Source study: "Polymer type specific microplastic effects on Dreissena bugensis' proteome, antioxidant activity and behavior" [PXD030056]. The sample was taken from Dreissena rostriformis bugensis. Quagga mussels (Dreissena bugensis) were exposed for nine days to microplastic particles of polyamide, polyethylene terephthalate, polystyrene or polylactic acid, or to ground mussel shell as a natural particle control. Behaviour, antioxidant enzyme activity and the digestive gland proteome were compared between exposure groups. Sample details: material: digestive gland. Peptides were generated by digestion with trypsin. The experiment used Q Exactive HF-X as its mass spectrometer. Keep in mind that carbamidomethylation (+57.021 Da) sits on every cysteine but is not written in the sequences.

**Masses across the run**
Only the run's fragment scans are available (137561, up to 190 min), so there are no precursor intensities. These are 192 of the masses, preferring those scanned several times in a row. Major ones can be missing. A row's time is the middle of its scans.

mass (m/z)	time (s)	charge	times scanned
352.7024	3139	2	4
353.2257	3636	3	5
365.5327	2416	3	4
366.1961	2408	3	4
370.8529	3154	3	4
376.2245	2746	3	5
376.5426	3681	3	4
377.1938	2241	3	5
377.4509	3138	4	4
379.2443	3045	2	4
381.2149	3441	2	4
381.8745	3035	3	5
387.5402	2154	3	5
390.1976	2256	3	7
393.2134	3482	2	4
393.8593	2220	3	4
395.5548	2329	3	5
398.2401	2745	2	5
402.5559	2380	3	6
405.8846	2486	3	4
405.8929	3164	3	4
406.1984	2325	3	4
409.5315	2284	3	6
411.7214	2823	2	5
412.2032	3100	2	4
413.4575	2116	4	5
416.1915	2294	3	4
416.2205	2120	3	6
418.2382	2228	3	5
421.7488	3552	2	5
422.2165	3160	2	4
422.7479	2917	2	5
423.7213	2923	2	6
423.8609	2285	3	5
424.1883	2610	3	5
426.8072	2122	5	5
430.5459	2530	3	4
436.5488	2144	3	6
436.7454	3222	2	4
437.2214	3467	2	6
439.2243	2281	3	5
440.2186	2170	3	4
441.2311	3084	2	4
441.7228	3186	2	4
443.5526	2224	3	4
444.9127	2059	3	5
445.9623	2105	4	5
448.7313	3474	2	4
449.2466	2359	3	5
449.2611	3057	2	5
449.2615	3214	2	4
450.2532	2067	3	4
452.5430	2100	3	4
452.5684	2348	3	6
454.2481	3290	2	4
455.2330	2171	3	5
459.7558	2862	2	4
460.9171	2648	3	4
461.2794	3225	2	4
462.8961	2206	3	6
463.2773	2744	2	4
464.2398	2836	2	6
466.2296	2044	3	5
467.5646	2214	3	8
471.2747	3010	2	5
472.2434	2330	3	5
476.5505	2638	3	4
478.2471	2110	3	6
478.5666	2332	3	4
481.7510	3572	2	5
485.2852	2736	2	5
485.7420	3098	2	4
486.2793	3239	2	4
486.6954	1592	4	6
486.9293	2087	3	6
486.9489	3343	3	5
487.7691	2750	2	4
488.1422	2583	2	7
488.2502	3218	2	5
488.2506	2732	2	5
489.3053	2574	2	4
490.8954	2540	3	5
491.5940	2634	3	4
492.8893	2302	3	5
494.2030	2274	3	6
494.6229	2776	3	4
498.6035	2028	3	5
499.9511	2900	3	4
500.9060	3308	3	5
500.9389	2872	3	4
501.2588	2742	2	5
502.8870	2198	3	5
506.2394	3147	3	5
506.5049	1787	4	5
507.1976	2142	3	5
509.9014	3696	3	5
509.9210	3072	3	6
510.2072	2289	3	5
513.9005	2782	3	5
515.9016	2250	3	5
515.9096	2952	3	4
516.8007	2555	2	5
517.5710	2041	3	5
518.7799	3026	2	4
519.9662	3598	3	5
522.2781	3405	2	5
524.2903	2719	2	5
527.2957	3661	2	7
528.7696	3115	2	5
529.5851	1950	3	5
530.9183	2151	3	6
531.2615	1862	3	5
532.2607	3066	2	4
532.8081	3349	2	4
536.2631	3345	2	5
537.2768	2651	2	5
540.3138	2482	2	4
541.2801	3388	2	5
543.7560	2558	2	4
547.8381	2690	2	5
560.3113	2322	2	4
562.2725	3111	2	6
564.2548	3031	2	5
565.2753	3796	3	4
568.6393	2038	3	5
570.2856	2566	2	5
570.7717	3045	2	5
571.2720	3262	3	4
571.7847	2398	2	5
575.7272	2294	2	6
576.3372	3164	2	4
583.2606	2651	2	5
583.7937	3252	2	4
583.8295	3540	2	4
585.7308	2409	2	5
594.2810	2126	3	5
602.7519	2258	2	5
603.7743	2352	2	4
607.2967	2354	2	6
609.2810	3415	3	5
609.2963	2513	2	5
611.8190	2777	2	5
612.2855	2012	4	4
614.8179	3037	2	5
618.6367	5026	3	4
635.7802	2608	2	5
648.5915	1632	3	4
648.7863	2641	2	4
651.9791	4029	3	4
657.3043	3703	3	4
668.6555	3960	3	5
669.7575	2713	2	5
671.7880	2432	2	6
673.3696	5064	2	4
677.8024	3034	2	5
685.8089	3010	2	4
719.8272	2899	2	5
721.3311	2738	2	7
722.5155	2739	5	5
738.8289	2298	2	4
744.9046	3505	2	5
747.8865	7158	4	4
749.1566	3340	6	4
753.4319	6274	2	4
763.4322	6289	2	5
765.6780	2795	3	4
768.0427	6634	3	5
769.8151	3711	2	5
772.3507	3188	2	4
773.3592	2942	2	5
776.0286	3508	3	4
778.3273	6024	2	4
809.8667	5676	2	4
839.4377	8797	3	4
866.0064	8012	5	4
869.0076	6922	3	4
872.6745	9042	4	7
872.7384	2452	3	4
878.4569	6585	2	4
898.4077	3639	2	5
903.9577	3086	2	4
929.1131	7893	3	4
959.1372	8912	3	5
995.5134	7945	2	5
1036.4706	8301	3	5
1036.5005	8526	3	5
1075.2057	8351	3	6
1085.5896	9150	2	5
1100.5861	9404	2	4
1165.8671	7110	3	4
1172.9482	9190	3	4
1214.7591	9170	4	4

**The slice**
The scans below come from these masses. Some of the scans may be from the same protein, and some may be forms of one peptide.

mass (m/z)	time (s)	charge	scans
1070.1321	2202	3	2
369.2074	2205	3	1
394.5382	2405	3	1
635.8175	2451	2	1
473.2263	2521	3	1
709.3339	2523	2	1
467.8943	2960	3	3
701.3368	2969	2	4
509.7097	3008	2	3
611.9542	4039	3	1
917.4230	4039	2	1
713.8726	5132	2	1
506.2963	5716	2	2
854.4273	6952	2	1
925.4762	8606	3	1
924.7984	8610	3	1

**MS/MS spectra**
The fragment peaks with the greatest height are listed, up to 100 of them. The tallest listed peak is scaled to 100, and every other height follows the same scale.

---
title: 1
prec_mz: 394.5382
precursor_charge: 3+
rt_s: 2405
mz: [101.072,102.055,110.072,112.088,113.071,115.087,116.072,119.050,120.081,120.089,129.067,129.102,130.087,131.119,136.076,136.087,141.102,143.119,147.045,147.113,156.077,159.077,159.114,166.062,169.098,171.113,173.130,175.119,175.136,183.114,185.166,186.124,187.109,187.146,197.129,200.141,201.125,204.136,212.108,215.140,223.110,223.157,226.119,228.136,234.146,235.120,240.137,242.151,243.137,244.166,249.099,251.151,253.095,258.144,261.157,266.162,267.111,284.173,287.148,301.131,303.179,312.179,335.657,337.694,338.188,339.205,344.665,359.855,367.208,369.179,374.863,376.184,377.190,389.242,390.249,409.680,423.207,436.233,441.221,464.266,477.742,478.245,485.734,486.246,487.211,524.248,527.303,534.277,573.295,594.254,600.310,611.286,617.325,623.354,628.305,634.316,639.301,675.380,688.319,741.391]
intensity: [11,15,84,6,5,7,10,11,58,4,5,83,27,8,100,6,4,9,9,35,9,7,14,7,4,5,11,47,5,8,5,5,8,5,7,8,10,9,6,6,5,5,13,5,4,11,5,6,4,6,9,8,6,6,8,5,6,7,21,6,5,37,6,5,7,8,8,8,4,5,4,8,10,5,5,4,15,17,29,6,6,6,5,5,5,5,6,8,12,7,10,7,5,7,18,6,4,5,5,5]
Assigned peaks: [(175.119, "y1 +R"), (312.179, "y2 +H"), (441.221, "y3 +E"), (477.742, "y7^2"), (228.136, "b2 +NL"), (628.305, "b5 +RDE"), (741.391, "b6 +I"), (423.207, "y3-18"), (212.108, "y3-18^2"), (367.208, "b3-17"), (611.286, "b5-17"), (200.141, "a2"), (600.310, "a5"), (102.055, "immonium E"), (110.072, "immonium H"), (112.088, "immonium R-17"), (478.245, "y7^2 M+1")]
Best candidate: NLRDEIEHR [strong, 85%]
Source protein: Uncharacterized protein (DPMN_115150, A0A9D4KLY2, Dreissena polymorpha)

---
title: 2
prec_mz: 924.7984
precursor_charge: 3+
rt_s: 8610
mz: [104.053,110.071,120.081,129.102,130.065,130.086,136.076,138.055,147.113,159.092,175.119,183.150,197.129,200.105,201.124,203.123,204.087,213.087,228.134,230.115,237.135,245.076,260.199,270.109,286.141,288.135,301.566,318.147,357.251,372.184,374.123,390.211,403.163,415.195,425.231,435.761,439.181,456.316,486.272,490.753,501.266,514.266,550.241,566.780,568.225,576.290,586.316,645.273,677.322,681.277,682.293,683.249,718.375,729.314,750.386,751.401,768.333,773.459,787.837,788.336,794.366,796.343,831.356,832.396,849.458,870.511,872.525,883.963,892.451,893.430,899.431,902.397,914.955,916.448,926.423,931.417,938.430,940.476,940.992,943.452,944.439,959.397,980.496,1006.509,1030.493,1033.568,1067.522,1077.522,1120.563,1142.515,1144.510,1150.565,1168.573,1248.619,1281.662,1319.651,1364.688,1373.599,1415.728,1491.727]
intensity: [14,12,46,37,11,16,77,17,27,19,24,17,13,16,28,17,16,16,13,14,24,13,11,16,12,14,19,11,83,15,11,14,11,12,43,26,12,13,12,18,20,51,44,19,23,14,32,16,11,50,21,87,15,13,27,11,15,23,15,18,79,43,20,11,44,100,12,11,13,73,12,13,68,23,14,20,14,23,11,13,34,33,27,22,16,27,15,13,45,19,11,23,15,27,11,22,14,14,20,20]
Assigned peaks: [(175.119, "y1 +R"), (390.211, "y3 +SQ"), (550.241, "y4 +C"), (681.277, "y5 +M"), (794.366, "y6 +L"), (893.430, "y7 +V"), (1006.509, "y8 +L"), (1120.563, "y9 +N"), (1248.619, "y10 +Q"), (1319.651, "y11 +A"), (1491.727, "y13 +TA"), (237.135, "b2 +HV"), (750.386, "b7"), (849.458, "b8 +V"), (425.231, "b8^2"), (980.496, "b9 +M"), (490.753, "b9^2"), (1067.522, "b10 +S"), (1168.573, "b11 +T"), (1281.662, "b12 +I"), (940.476, "b18^2"), (1150.565, "b11-18"), (1364.688, "b13-18"), (718.375, "b14-18^2"), (318.147, "internal VMS"), (372.184, "internal TAAQ"), (104.053, "immonium M"), (110.071, "immonium H")]
Best candidate: HVITGQNVMSTITAAQNLVLMCSQR [very strong, 99%]
Source protein: Glutamine amidotransferase-like class 1 domain-containing protein 1 (DPMN_014500, A0A9D4NB19, Dreissena polymorpha)
Probably co-isolated: WTDEELGIPPDEEDIYPPGYVPLK, 3+, precursor 924.78. Ions: y1 147.113, b2 288.135, y3 357.251, b3 403.163, y4 456.316, y7 773.459, b7 831.356, y8 870.511, b8 944.439, y9 1033.568

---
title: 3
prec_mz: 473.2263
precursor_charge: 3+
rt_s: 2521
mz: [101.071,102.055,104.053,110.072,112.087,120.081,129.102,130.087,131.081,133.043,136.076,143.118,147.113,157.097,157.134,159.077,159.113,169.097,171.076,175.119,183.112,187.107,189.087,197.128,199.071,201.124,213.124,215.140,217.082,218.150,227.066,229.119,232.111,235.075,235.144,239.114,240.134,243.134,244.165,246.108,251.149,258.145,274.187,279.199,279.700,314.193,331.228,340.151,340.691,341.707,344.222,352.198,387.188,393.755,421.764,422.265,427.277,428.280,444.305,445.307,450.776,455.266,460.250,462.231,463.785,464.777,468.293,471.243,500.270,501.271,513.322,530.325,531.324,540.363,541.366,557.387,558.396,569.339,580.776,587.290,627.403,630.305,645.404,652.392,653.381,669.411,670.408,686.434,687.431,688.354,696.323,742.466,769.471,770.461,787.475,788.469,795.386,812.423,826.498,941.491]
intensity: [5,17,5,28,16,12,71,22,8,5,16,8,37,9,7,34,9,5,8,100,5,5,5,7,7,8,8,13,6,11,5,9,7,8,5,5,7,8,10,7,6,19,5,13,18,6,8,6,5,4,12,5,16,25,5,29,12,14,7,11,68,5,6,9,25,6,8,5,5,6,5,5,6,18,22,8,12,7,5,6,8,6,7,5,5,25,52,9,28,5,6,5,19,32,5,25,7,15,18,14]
Assigned peaks: [(147.113, "y1 +K"), (218.150, "y2 +A"), (331.228, "y3 +L"), (468.293, "y4 +H"), (569.339, "y5 +T"), (812.423, "y7 +DQ"), (471.243, "y8^2 +E"), (235.075, "b2 +M(ox)S"), (129.102, "y1-18"), (130.087, "y1-17"), (201.124, "y2-17"), (340.691, "y6-17^2"), (795.386, "y7-17"), (462.231, "y8-18^2"), (171.076, "b2-64"), (101.071, "immonium Q"), (102.055, "immonium E"), (104.053, "immonium M"), (110.072, "immonium H")]
Best candidate: M(ox)SEIEDQTHLAK [strong, 90%]
Source protein: Band 7 domain-containing protein (DPMN_035263, A0A9D4M980, Dreissena polymorpha)

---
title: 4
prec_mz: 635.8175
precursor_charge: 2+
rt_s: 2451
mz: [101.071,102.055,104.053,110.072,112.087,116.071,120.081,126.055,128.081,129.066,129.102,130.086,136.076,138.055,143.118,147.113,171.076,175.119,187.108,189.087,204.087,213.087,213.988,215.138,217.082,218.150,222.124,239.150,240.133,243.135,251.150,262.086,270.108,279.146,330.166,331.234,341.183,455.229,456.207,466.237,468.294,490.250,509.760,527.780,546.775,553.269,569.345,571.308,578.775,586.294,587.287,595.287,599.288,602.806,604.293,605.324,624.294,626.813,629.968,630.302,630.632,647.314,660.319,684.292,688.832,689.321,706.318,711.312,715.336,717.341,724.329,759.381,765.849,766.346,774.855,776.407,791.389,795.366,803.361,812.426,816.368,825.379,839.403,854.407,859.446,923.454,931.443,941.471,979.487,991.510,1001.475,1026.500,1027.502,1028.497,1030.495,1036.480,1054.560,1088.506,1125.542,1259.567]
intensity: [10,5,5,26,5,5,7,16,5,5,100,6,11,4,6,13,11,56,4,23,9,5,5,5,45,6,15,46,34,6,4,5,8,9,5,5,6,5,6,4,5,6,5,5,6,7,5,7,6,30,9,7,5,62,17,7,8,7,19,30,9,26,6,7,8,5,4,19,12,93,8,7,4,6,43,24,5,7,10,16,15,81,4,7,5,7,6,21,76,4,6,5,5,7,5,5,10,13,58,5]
Against scan 3, the neutral mass is about 147.04 Da lighter. Shared peaks include that scan's y1, y2, y3, y4, y5 and y7.
Assigned peaks: [(147.113, "y1 +K"), (218.150, "y2 +A"), (331.234, "y3 +L"), (468.294, "y4 +H"), (569.345, "y5 +T"), (812.426, "y7 +DQ"), (941.471, "y8 +E"), (1054.560, "y9 +I"), (527.780, "y9^2"), (217.082, "b2 +SE"), (330.166, "b3 +I"), (129.102, "y1-18"), (130.086, "y1-17"), (923.454, "y8-18"), (189.087, "a2"), (626.813, "prec-18^2"), (101.071, "immonium Q"), (102.055, "immonium E"), (110.072, "immonium H")]
Best candidate: SEIEDQTHLAK [strong, 90%]
Source protein: Band 7 domain-containing protein (DPMN_035263, A0A9D4M980, Dreissena polymorpha)

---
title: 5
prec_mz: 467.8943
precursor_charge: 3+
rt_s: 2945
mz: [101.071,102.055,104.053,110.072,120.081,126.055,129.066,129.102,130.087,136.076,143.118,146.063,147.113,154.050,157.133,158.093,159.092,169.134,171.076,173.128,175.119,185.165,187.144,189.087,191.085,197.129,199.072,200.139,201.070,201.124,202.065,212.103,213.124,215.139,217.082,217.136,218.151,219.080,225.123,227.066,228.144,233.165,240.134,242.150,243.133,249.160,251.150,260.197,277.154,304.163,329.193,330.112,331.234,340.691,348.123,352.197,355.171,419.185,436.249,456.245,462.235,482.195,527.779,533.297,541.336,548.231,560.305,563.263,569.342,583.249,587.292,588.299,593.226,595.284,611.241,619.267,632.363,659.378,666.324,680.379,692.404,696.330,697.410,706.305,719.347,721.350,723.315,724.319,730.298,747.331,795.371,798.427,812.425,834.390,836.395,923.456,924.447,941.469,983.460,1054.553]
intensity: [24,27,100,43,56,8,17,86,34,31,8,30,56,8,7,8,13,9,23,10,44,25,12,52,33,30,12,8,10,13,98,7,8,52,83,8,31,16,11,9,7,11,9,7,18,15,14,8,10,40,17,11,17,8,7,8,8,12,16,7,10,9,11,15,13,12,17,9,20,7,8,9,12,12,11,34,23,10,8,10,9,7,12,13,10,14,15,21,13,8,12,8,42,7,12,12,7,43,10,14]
Compared with scan 3, the neutral mass is about 16.00 Da lighter. The peaks in common include scan 3's y1, y2, y3, y5 and y7. Moved by the same mass: scan 3's b2 to 219.080.
Assigned peaks: [(147.113, "y1 +K"), (218.151, "y2 +A"), (331.234, "y3 +L"), (569.342, "y5 +TH"), (812.425, "y7 +DQ"), (941.469, "y8 +E"), (1054.553, "y9 +I"), (527.779, "y9^2"), (219.080, "b2 +MS"), (348.123, "b3 +E"), (129.102, "y1-18"), (130.087, "y1-17"), (200.139, "y2-18"), (201.124, "y2-17"), (680.379, "y6-17"), (340.691, "y6-17^2"), (923.456, "y8-18"), (924.447, "y8-17"), (462.235, "y8-18^2"), (201.070, "b2-18"), (330.112, "b3-18"), (191.085, "a2"), (352.197, "internal THL"), (101.071, "immonium Q"), (102.055, "immonium E"), (104.053, "immonium M"), (110.072, "immonium H")]
Best candidate: MSEIEDQTHLAK [very strong, 99%]
Source protein: Band 7 domain-containing protein (DPMN_035263, A0A9D4M980, Dreissena polymorpha)

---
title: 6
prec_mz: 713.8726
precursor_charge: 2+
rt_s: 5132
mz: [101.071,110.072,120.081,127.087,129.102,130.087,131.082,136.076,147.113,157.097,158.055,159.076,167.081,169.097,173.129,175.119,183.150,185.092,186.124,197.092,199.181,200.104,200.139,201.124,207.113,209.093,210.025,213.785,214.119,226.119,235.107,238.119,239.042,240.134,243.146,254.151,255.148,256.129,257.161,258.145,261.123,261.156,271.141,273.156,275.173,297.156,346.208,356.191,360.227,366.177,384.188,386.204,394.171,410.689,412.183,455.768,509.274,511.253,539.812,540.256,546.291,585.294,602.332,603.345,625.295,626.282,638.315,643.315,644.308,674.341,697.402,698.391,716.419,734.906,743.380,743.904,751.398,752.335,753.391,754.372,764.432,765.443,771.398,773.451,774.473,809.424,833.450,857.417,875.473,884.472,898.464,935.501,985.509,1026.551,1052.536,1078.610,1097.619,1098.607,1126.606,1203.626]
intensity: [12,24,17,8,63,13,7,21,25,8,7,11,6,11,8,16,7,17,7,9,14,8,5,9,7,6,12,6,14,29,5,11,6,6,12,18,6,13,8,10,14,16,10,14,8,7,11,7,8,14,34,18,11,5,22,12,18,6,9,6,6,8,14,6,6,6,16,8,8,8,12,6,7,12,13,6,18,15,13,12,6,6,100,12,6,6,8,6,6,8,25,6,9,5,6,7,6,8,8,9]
Assigned peaks: -
Best candidate: no confident match

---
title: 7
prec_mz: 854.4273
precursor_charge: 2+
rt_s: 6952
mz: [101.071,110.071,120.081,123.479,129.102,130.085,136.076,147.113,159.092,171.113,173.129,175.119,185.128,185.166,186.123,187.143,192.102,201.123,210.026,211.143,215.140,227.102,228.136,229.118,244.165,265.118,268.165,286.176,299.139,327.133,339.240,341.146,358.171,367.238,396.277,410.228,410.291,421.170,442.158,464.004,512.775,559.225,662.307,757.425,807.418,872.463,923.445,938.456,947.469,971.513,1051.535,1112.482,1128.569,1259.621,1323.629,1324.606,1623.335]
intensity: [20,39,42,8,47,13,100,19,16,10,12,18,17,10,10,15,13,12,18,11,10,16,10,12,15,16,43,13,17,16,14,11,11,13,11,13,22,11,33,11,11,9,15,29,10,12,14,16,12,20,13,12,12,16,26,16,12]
Assigned peaks: -
Best candidate: no peptide assigned

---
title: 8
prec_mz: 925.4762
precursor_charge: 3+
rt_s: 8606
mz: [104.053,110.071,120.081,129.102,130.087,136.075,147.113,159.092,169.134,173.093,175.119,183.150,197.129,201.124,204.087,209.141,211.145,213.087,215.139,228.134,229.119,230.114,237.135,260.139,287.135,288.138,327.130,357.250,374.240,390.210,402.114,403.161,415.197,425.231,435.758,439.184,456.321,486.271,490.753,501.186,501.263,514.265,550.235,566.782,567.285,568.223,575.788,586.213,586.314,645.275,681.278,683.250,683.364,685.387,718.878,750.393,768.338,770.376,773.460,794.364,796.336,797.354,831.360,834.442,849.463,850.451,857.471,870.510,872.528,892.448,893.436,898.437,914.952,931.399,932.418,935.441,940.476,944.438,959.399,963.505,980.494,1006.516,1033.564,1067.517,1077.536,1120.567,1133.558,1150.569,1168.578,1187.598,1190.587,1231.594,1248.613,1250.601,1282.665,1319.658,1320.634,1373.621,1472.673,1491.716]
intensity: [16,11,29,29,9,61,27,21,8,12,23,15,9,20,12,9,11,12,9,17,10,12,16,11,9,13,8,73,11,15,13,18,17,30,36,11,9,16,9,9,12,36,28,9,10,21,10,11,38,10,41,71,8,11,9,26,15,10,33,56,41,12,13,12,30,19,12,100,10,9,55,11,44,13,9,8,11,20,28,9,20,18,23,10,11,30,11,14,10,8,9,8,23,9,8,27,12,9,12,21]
Assigned peaks: [(175.119, "y1 +R"), (390.210, "y3 +SQ"), (550.235, "y4 +C"), (681.278, "y5 +M"), (794.364, "y6 +L"), (893.436, "y7 +V"), (1006.516, "y8 +L"), (1120.567, "y9 +N"), (1248.613, "y10 +Q"), (1319.658, "y11 +A"), (1491.716, "y13 +TA"), (237.135, "b2 +HV"), (750.393, "b7"), (849.463, "b8 +V"), (425.231, "b8^2"), (980.494, "b9 +M"), (490.753, "b9^2"), (1067.517, "b10 +S"), (1168.578, "b11 +T"), (940.476, "b18^2"), (1231.594, "y10-17"), (1150.569, "b11-18"), (575.788, "b11-18^2"), (718.878, "b14-17^2"), (209.141, "a2"), (287.135, "internal TGQ"), (104.053, "immonium M"), (110.071, "immonium H")]
Best candidate: HVITGQNVMSTITAAQNLVLMCSQR picked at isotope +2 [very strong, 99%]
Source protein: Glutamine amidotransferase-like class 1 domain-containing protein 1 (DPMN_014500, A0A9D4NB19, Dreissena polymorpha)

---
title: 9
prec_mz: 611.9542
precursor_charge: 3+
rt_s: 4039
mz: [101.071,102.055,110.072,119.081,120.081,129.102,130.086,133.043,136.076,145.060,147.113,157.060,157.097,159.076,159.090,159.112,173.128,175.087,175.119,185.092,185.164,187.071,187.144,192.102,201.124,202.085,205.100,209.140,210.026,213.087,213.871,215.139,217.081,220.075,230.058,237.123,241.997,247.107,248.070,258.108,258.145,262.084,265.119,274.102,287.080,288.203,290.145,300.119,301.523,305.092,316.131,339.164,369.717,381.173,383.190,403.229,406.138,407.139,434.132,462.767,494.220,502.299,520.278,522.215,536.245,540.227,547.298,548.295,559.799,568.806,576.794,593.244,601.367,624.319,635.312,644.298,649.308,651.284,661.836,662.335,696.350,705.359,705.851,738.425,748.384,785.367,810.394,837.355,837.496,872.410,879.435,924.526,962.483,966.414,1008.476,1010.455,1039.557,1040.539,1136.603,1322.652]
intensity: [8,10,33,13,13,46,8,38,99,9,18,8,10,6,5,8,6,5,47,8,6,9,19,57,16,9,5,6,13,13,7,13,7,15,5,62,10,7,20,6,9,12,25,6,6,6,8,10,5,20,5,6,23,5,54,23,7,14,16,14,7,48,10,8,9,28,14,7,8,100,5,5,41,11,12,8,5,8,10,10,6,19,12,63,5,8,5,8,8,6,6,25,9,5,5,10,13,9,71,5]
Assigned peaks: [(175.119, "y1 +R"), (290.145, "y2 +D"), (403.229, "y3 +I"), (502.299, "y4 +V"), (601.367, "y5 +V"), (738.425, "y6 +H"), (369.717, "y6^2"), (837.496, "y7 +V"), (924.526, "y8 +S"), (462.767, "y8^2"), (1039.557, "y9 +D"), (520.278, "y9^2"), (1136.603, "y10 +P"), (568.806, "y10^2"), (661.836, "y12^2 +GE"), (705.359, "y13^2 +S"), (785.367, "y14^2 +C"), (265.119, "b2 +YT"), (559.799, "y10-18^2"), (624.319, "y11-18^2"), (696.350, "y13-18^2"), (247.107, "b2-18"), (407.139, "b3-18"), (237.123, "a2"), (145.060, "internal SG"), (159.076, "internal GE-28"), (185.092, "internal PD-28"), (187.071, "internal GE"), (213.087, "internal PD"), (220.075, "internal CS-28"), (230.058, "internal CS-18"), (248.070, "internal CS"), (262.084, "internal TC"), (274.102, "internal SGE"), (287.080, "internal CSG-18"), (300.119, "internal PDS"), (305.092, "internal CSG"), (406.138, "internal TCSG"), (434.132, "internal CSGE"), (536.245, "internal PDSVH"), (635.312, "internal PDSVHV"), (102.055, "immonium E"), (110.072, "immonium H"), (133.043, "immonium C(cam)"), (136.076, "immonium Y"), (662.335, "y12^2 M+1")]
Best candidate: YTCSGEPDSVHVVIDR [very strong, 99%]
Source protein: Glutamine amidotransferase-like class 1 domain-containing protein 1 (DPMN_014500, A0A9D4NB19, Dreissena polymorpha)

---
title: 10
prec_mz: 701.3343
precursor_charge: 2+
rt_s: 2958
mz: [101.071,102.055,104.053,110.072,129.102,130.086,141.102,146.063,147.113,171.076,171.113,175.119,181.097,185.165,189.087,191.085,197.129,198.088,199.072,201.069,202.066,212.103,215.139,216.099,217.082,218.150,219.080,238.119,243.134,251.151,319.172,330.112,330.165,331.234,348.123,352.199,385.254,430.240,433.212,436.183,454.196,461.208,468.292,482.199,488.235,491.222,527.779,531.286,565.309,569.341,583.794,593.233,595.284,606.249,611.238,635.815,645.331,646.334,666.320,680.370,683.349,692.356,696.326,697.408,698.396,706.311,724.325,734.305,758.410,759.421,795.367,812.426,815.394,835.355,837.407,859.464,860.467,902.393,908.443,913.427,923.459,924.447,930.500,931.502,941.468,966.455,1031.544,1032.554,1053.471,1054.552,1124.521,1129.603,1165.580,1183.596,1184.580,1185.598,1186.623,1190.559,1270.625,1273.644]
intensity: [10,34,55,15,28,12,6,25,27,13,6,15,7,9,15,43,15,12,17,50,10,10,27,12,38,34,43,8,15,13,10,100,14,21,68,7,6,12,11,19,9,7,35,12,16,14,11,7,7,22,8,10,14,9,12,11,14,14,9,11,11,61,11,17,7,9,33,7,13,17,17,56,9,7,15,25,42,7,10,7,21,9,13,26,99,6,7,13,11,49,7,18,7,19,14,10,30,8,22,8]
The same neutral mass as scan 5, in a different charge state and at about the same time. Recurring here: scan 5's y1, y2, y3, y5, y7, y8, y9 and y9^2.
Assigned peaks: [(147.113, "y1 +K"), (218.150, "y2 +A"), (331.234, "y3 +L"), (468.292, "y4 +H"), (569.341, "y5 +T"), (812.426, "y7 +DQ"), (941.468, "y8 +E"), (1054.552, "y9 +I"), (527.779, "y9^2"), (1183.596, "y10 +E"), (1270.625, "y11 +S"), (635.815, "y11^2"), (219.080, "b2 +MS"), (348.123, "b3 +E"), (461.208, "b4 +I"), (129.102, "y1-18"), (130.086, "y1-17"), (680.370, "y6-17"), (923.459, "y8-18"), (924.447, "y8-17"), (1165.580, "y10-18"), (583.794, "y10-17^2"), (201.069, "b2-18"), (330.112, "b3-18"), (191.085, "a2"), (433.212, "a4"), (189.087, "internal SE-28"), (199.072, "internal SE-18"), (215.139, "internal EI-28"), (217.082, "internal SE"), (243.134, "internal EI"), (251.151, "internal HL"), (330.165, "internal SEI"), (352.199, "internal THL"), (482.199, "internal DQTH"), (101.071, "immonium Q"), (102.055, "immonium E"), (104.053, "immonium M"), (110.072, "immonium H")]
Best candidate: MSEIEDQTHLAK [very strong, 99%]
Source protein: Band 7 domain-containing protein (DPMN_035263, A0A9D4M980, Dreissena polymorpha)

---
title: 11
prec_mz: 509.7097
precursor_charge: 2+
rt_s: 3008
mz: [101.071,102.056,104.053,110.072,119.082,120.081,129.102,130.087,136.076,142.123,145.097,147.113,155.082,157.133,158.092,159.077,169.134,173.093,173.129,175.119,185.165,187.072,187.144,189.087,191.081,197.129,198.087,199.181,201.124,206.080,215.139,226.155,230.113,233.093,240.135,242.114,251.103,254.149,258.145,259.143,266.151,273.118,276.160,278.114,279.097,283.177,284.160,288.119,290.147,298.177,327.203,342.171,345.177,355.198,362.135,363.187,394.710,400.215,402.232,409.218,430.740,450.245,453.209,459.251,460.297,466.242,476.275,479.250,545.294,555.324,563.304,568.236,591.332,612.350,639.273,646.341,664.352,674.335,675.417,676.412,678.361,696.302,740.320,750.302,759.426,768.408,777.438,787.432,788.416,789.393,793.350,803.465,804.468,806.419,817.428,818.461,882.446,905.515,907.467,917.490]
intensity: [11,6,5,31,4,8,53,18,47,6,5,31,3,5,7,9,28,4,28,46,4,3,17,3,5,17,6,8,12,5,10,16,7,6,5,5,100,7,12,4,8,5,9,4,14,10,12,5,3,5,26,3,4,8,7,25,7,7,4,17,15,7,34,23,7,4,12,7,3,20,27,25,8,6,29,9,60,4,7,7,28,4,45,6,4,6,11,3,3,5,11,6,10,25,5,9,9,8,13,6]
Assigned peaks: [(175.119, "y1 +R"), (290.147, "y2 +D"), (453.209, "y3 +Y"), (568.236, "y4 +D"), (639.273, "y5 +A"), (740.320, "y6 +T"), (279.097, "b2 +DY"), (158.092, "y1-17"), (273.118, "y2-17"), (362.135, "b3-18"), (251.103, "a2"), (288.119, "internal TAD"), (136.076, "immonium Y")]
Best candidate: DYTADYDR [strong, 95%]
Source protein: Band 7 domain-containing protein (DPMN_035263, A0A9D4M980, Dreissena polymorpha)

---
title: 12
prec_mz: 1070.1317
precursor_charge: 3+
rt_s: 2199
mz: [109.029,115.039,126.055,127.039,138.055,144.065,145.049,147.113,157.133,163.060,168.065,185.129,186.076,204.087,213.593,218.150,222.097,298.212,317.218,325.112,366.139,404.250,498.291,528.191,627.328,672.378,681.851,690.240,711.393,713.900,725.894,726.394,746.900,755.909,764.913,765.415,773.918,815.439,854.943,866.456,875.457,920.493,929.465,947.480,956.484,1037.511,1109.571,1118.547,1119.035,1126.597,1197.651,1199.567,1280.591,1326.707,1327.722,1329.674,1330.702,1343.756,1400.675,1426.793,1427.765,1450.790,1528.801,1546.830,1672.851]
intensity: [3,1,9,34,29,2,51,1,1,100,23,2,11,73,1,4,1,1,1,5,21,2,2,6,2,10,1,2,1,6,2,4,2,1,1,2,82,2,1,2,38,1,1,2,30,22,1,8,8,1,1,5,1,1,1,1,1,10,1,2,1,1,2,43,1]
Assigned peaks: [(147.113, "y1 +K"), (218.150, "y2 +A"), (317.218, "y3 +V"), (404.250, "y4 +S"), (185.129, "b2 +AI"), (298.212, "b3 +I"), (498.291, "b5 +EA"), (627.328, "b6 +E"), (1197.651, "b12"), (157.133, "a2"), (138.055, "oxonium HexNAc fragment"), (144.065, "oxonium HexNAc fragment"), (168.065, "oxonium HexNAc-2H2O"), (186.076, "oxonium HexNAc-H2O"), (204.087, "oxonium HexNAc"), (366.139, "oxonium HexHexNAc"), (528.191, "oxonium Hex2HexNAc"), (672.378, "Y0^2"), (773.918, "Y1^2"), (875.457, "Y2^2"), (956.484, "Y3^2"), (1037.511, "Y4^2"), (1118.547, "Y5^2"), (1343.756, "Y0"), (1546.830, "Y1")]
Best candidate: AIIEAEKN(HexNAc2Hex9)ASVAK [strong, 90%]
Source protein: Band 7 domain-containing protein (DPMN_035263, A0A9D4M980, Dreissena polymorpha)

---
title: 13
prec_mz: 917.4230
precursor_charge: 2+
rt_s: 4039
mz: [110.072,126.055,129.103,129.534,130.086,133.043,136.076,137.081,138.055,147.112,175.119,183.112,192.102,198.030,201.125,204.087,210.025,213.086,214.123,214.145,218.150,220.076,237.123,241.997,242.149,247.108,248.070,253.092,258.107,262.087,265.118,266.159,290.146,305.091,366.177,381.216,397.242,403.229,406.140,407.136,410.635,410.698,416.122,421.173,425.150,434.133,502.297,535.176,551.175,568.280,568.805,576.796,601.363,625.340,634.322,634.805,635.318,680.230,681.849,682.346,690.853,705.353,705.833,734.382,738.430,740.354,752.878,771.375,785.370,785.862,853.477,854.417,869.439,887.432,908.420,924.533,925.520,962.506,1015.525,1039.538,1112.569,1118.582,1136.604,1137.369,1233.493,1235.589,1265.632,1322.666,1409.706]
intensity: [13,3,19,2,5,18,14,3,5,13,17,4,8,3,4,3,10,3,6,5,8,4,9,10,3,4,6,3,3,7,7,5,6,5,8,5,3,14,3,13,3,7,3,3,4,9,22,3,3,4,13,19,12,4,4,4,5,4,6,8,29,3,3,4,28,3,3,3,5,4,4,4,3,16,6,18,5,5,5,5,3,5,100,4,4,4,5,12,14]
Same neutral mass as scan 9, at another charge and at about the same time. Shared peaks include that scan's y5, y6, y8, y9, y10, y10^2, y13^2 and y14^2.
Assigned peaks: [(175.119, "y1 +R"), (290.146, "y2 +D"), (403.229, "y3 +I"), (502.297, "y4 +V"), (601.363, "y5 +V"), (738.430, "y6 +H"), (924.533, "y8 +SV"), (1039.538, "y9 +D"), (1136.604, "y10 +P"), (568.805, "y10^2"), (1265.632, "y11 +E"), (1322.666, "y12 +G"), (1409.706, "y13 +S"), (705.353, "y13^2"), (785.370, "y14^2 +C"), (265.118, "b2 +YT"), (425.150, "b3 +C"), (1233.493, "b11"), (1118.582, "y10-18"), (247.108, "b2-18"), (407.136, "b3-18"), (680.230, "b6-18"), (237.123, "a2"), (908.420, "prec-18^2"), (213.086, "internal PD"), (220.076, "internal CS-28"), (248.070, "internal CS"), (262.087, "internal TC"), (305.091, "internal CSG"), (406.140, "internal TCSG"), (434.133, "internal CSGE"), (635.318, "internal PDSVHV"), (110.072, "immonium H"), (133.043, "immonium C(cam)"), (136.076, "immonium Y"), (137.081, "immonium Y M+1")]
Best candidate: YTCSGEPDSVHVVIDR [very strong, 99%]
Source protein: Glutamine amidotransferase-like class 1 domain-containing protein 1 (DPMN_014500, A0A9D4NB19, Dreissena polymorpha)

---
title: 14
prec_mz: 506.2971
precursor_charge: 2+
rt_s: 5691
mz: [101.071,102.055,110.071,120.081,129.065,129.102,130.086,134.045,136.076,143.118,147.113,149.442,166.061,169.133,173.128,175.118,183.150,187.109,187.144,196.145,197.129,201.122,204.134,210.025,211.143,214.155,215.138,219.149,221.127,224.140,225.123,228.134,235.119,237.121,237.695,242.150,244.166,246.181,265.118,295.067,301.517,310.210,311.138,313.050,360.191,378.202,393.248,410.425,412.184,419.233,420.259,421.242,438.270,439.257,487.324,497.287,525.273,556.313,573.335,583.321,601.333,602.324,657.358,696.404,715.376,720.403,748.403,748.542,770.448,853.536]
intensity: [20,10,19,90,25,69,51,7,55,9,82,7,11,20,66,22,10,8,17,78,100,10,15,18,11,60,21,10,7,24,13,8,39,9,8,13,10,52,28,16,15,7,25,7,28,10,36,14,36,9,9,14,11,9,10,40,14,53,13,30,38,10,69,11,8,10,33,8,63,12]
Assigned peaks: [(147.113, "y1 +K"), (246.181, "y2 +V"), (393.248, "y3 +F"), (556.313, "y4 +Y"), (657.358, "y5 +T"), (770.448, "y6 +L"), (242.150, "b2 +QI"), (129.102, "y1-18"), (130.086, "y1-17"), (224.140, "b2-18"), (225.123, "b2-17"), (438.270, "b4-18"), (439.257, "b4-17"), (601.333, "b5-18"), (602.324, "b5-17"), (748.403, "b6-18"), (101.071, "a1"), (214.155, "a2"), (497.287, "prec-18^2"), (187.144, "internal LT-28"), (197.129, "internal LT-18"), (215.138, "internal LT"), (237.121, "internal TY-28"), (265.118, "internal TY"), (311.138, "internal YF"), (360.191, "internal LTY-18"), (378.202, "internal LTY"), (412.184, "internal TYF"), (525.273, "internal LTYF"), (120.081, "immonium F"), (136.076, "immonium Y")]
Best candidate: QILTYFVK [very strong, 99%]
Source protein: Glutamine amidotransferase-like class 1 domain-containing protein 1 (DPMN_014500, A0A9D4NB19, Dreissena polymorpha)

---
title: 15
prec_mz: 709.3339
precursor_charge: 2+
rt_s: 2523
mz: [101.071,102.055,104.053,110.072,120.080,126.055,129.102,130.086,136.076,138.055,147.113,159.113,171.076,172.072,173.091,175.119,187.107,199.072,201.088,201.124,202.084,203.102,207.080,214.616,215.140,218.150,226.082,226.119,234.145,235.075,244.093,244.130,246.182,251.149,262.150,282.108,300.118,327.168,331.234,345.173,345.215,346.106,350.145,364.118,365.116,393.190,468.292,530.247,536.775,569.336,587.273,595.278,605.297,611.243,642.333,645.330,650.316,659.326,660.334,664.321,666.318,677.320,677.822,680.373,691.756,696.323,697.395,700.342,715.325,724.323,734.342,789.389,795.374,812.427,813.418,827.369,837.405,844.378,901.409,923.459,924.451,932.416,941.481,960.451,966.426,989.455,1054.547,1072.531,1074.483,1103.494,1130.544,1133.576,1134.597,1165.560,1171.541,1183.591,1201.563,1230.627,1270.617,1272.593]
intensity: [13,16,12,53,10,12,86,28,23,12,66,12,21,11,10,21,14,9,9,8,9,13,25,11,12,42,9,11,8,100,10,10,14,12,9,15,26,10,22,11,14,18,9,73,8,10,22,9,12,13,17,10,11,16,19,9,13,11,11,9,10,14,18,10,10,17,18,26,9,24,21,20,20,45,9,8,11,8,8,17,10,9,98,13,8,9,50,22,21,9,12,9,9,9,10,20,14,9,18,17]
The same neutral mass as scan 3, at another charge and at about the same time. Shared peaks include scan 3's b2, y1, y2, y3, y4, y5 and y7.
Assigned peaks: [(147.113, "y1 +K"), (218.150, "y2 +A"), (331.234, "y3 +L"), (468.292, "y4 +H"), (569.336, "y5 +T"), (697.395, "y6 +Q"), (812.427, "y7 +D"), (1054.547, "y9 +IE"), (1183.591, "y10 +E"), (1270.617, "y11 +S"), (235.075, "b2 +M(ox)S"), (364.118, "b3 +E"), (129.102, "y1-18"), (130.086, "y1-17"), (201.124, "y2-17"), (680.373, "y6-17"), (923.459, "y8-18"), (924.451, "y8-17"), (171.076, "b2-64"), (300.118, "b3-64"), (346.106, "b3-18"), (207.080, "a2"), (244.093, "internal DQ"), (251.149, "internal HL"), (101.071, "immonium Q"), (102.055, "immonium E"), (104.053, "immonium M"), (110.072, "immonium H")]
Best candidate: M(ox)SEIEDQTHLAK [very strong, 99%]
Source protein: Band 7 domain-containing protein (DPMN_035263, A0A9D4M980, Dreissena polymorpha)

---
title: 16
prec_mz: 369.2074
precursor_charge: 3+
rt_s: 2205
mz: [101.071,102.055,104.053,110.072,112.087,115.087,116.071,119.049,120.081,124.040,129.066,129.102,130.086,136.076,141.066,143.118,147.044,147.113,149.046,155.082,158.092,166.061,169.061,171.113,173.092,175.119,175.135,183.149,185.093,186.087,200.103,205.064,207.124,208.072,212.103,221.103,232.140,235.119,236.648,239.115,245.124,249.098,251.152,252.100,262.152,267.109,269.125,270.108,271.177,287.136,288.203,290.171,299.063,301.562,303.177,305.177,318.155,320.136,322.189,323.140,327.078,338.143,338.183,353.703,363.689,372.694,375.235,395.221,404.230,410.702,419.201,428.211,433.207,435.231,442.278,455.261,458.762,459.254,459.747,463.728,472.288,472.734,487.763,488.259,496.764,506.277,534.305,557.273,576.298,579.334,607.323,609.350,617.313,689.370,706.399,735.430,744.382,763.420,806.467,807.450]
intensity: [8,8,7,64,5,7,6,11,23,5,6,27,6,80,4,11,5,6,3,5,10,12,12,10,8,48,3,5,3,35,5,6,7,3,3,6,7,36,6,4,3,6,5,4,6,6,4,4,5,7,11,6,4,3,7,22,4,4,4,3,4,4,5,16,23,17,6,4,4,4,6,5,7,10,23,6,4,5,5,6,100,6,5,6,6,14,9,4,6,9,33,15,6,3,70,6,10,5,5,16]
Assigned peaks: [(175.119, "y1 +R"), (322.189, "y2 +F"), (607.323, "y4 +ER"), (706.399, "y5 +V"), (353.703, "y5^2"), (807.450, "y6 +T"), (404.230, "y6^2"), (496.764, "y8^2 +GQ"), (171.113, "b2 +LG"), (158.092, "y1-17"), (689.370, "y5-17"), (395.221, "y6-18^2"), (459.254, "y7-18^2"), (459.747, "y7-17^2"), (487.763, "y8-18^2"), (488.259, "y8-17^2"), (143.118, "a2"), (271.177, "a3"), (269.125, "internal GQT-18"), (287.136, "internal GQT"), (101.071, "immonium Q"), (102.055, "immonium E"), (112.087, "immonium R-17"), (120.081, "immonium F")]
Best candidate: LGQTVERFR [strong, 90%]
Source protein: C2H2-type domain-containing protein (DPMN_033266, A0A9D4M848, Dreissena polymorpha)

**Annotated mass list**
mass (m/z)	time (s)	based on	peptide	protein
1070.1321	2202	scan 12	AIIEAEKN(HexNAc2Hex9)ASVAK	Band 7 domain-containing protein (A0A9D4M980)
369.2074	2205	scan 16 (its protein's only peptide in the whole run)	LGQTVERFR	C2H2-type domain-containing protein (A0A9D4M848) (rests on one peptide)
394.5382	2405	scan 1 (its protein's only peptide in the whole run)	NLRDEIEHR	Uncharacterized protein (A0A9D4KLY2) (rests on one peptide)
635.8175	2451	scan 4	SEIEDQTHLAK	Band 7 domain-containing protein (A0A9D4M980)
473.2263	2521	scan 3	M(ox)SEIEDQTHLAK	Band 7 domain-containing protein (A0A9D4M980)
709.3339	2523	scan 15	M(ox)SEIEDQTHLAK	Band 7 domain-containing protein (A0A9D4M980)
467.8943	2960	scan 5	MSEIEDQTHLAK	Band 7 domain-containing protein (A0A9D4M980)
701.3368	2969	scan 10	MSEIEDQTHLAK	Band 7 domain-containing protein (A0A9D4M980)
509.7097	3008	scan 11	DYTADYDR	Band 7 domain-containing protein (A0A9D4M980)
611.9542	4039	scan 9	YTCSGEPDSVHVVIDR	Glutamine amidotransferase-like class 1 domain-containing protein 1 (A0A9D4NB19)
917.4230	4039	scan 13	YTCSGEPDSVHVVIDR	Glutamine amidotransferase-like class 1 domain-containing protein 1 (A0A9D4NB19)
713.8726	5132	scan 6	unassigned	-
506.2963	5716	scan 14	QILTYFVK	Glutamine amidotransferase-like class 1 domain-containing protein 1 (A0A9D4NB19)
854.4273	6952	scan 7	unassigned	-
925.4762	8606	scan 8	HVITGQNVMSTITAAQNLVLMCSQR picked at isotope +2	Glutamine amidotransferase-like class 1 domain-containing protein 1 (A0A9D4NB19)
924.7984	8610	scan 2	HVITGQNVMSTITAAQNLVLMCSQR	Glutamine amidotransferase-like class 1 domain-containing protein 1 (A0A9D4NB19)

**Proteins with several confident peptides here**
- Scans 2, 8, 9, 13 and 14: 3 peptides of Glutamine amidotransferase-like class 1 domain-containing protein 1 (DPMN_014500, A0A9D4NB19, Dreissena polymorpha). These scans cover residues 118-125 and 188-228 of its 237 residues.
- Scans 3, 4, 5, 10, 11, 12 and 15: 4 peptides of Band 7 domain-containing protein (DPMN_035263, A0A9D4M980, Dreissena polymorpha). These scans cover residues 123-130, 231-243 and 259-270 of its 342 residues.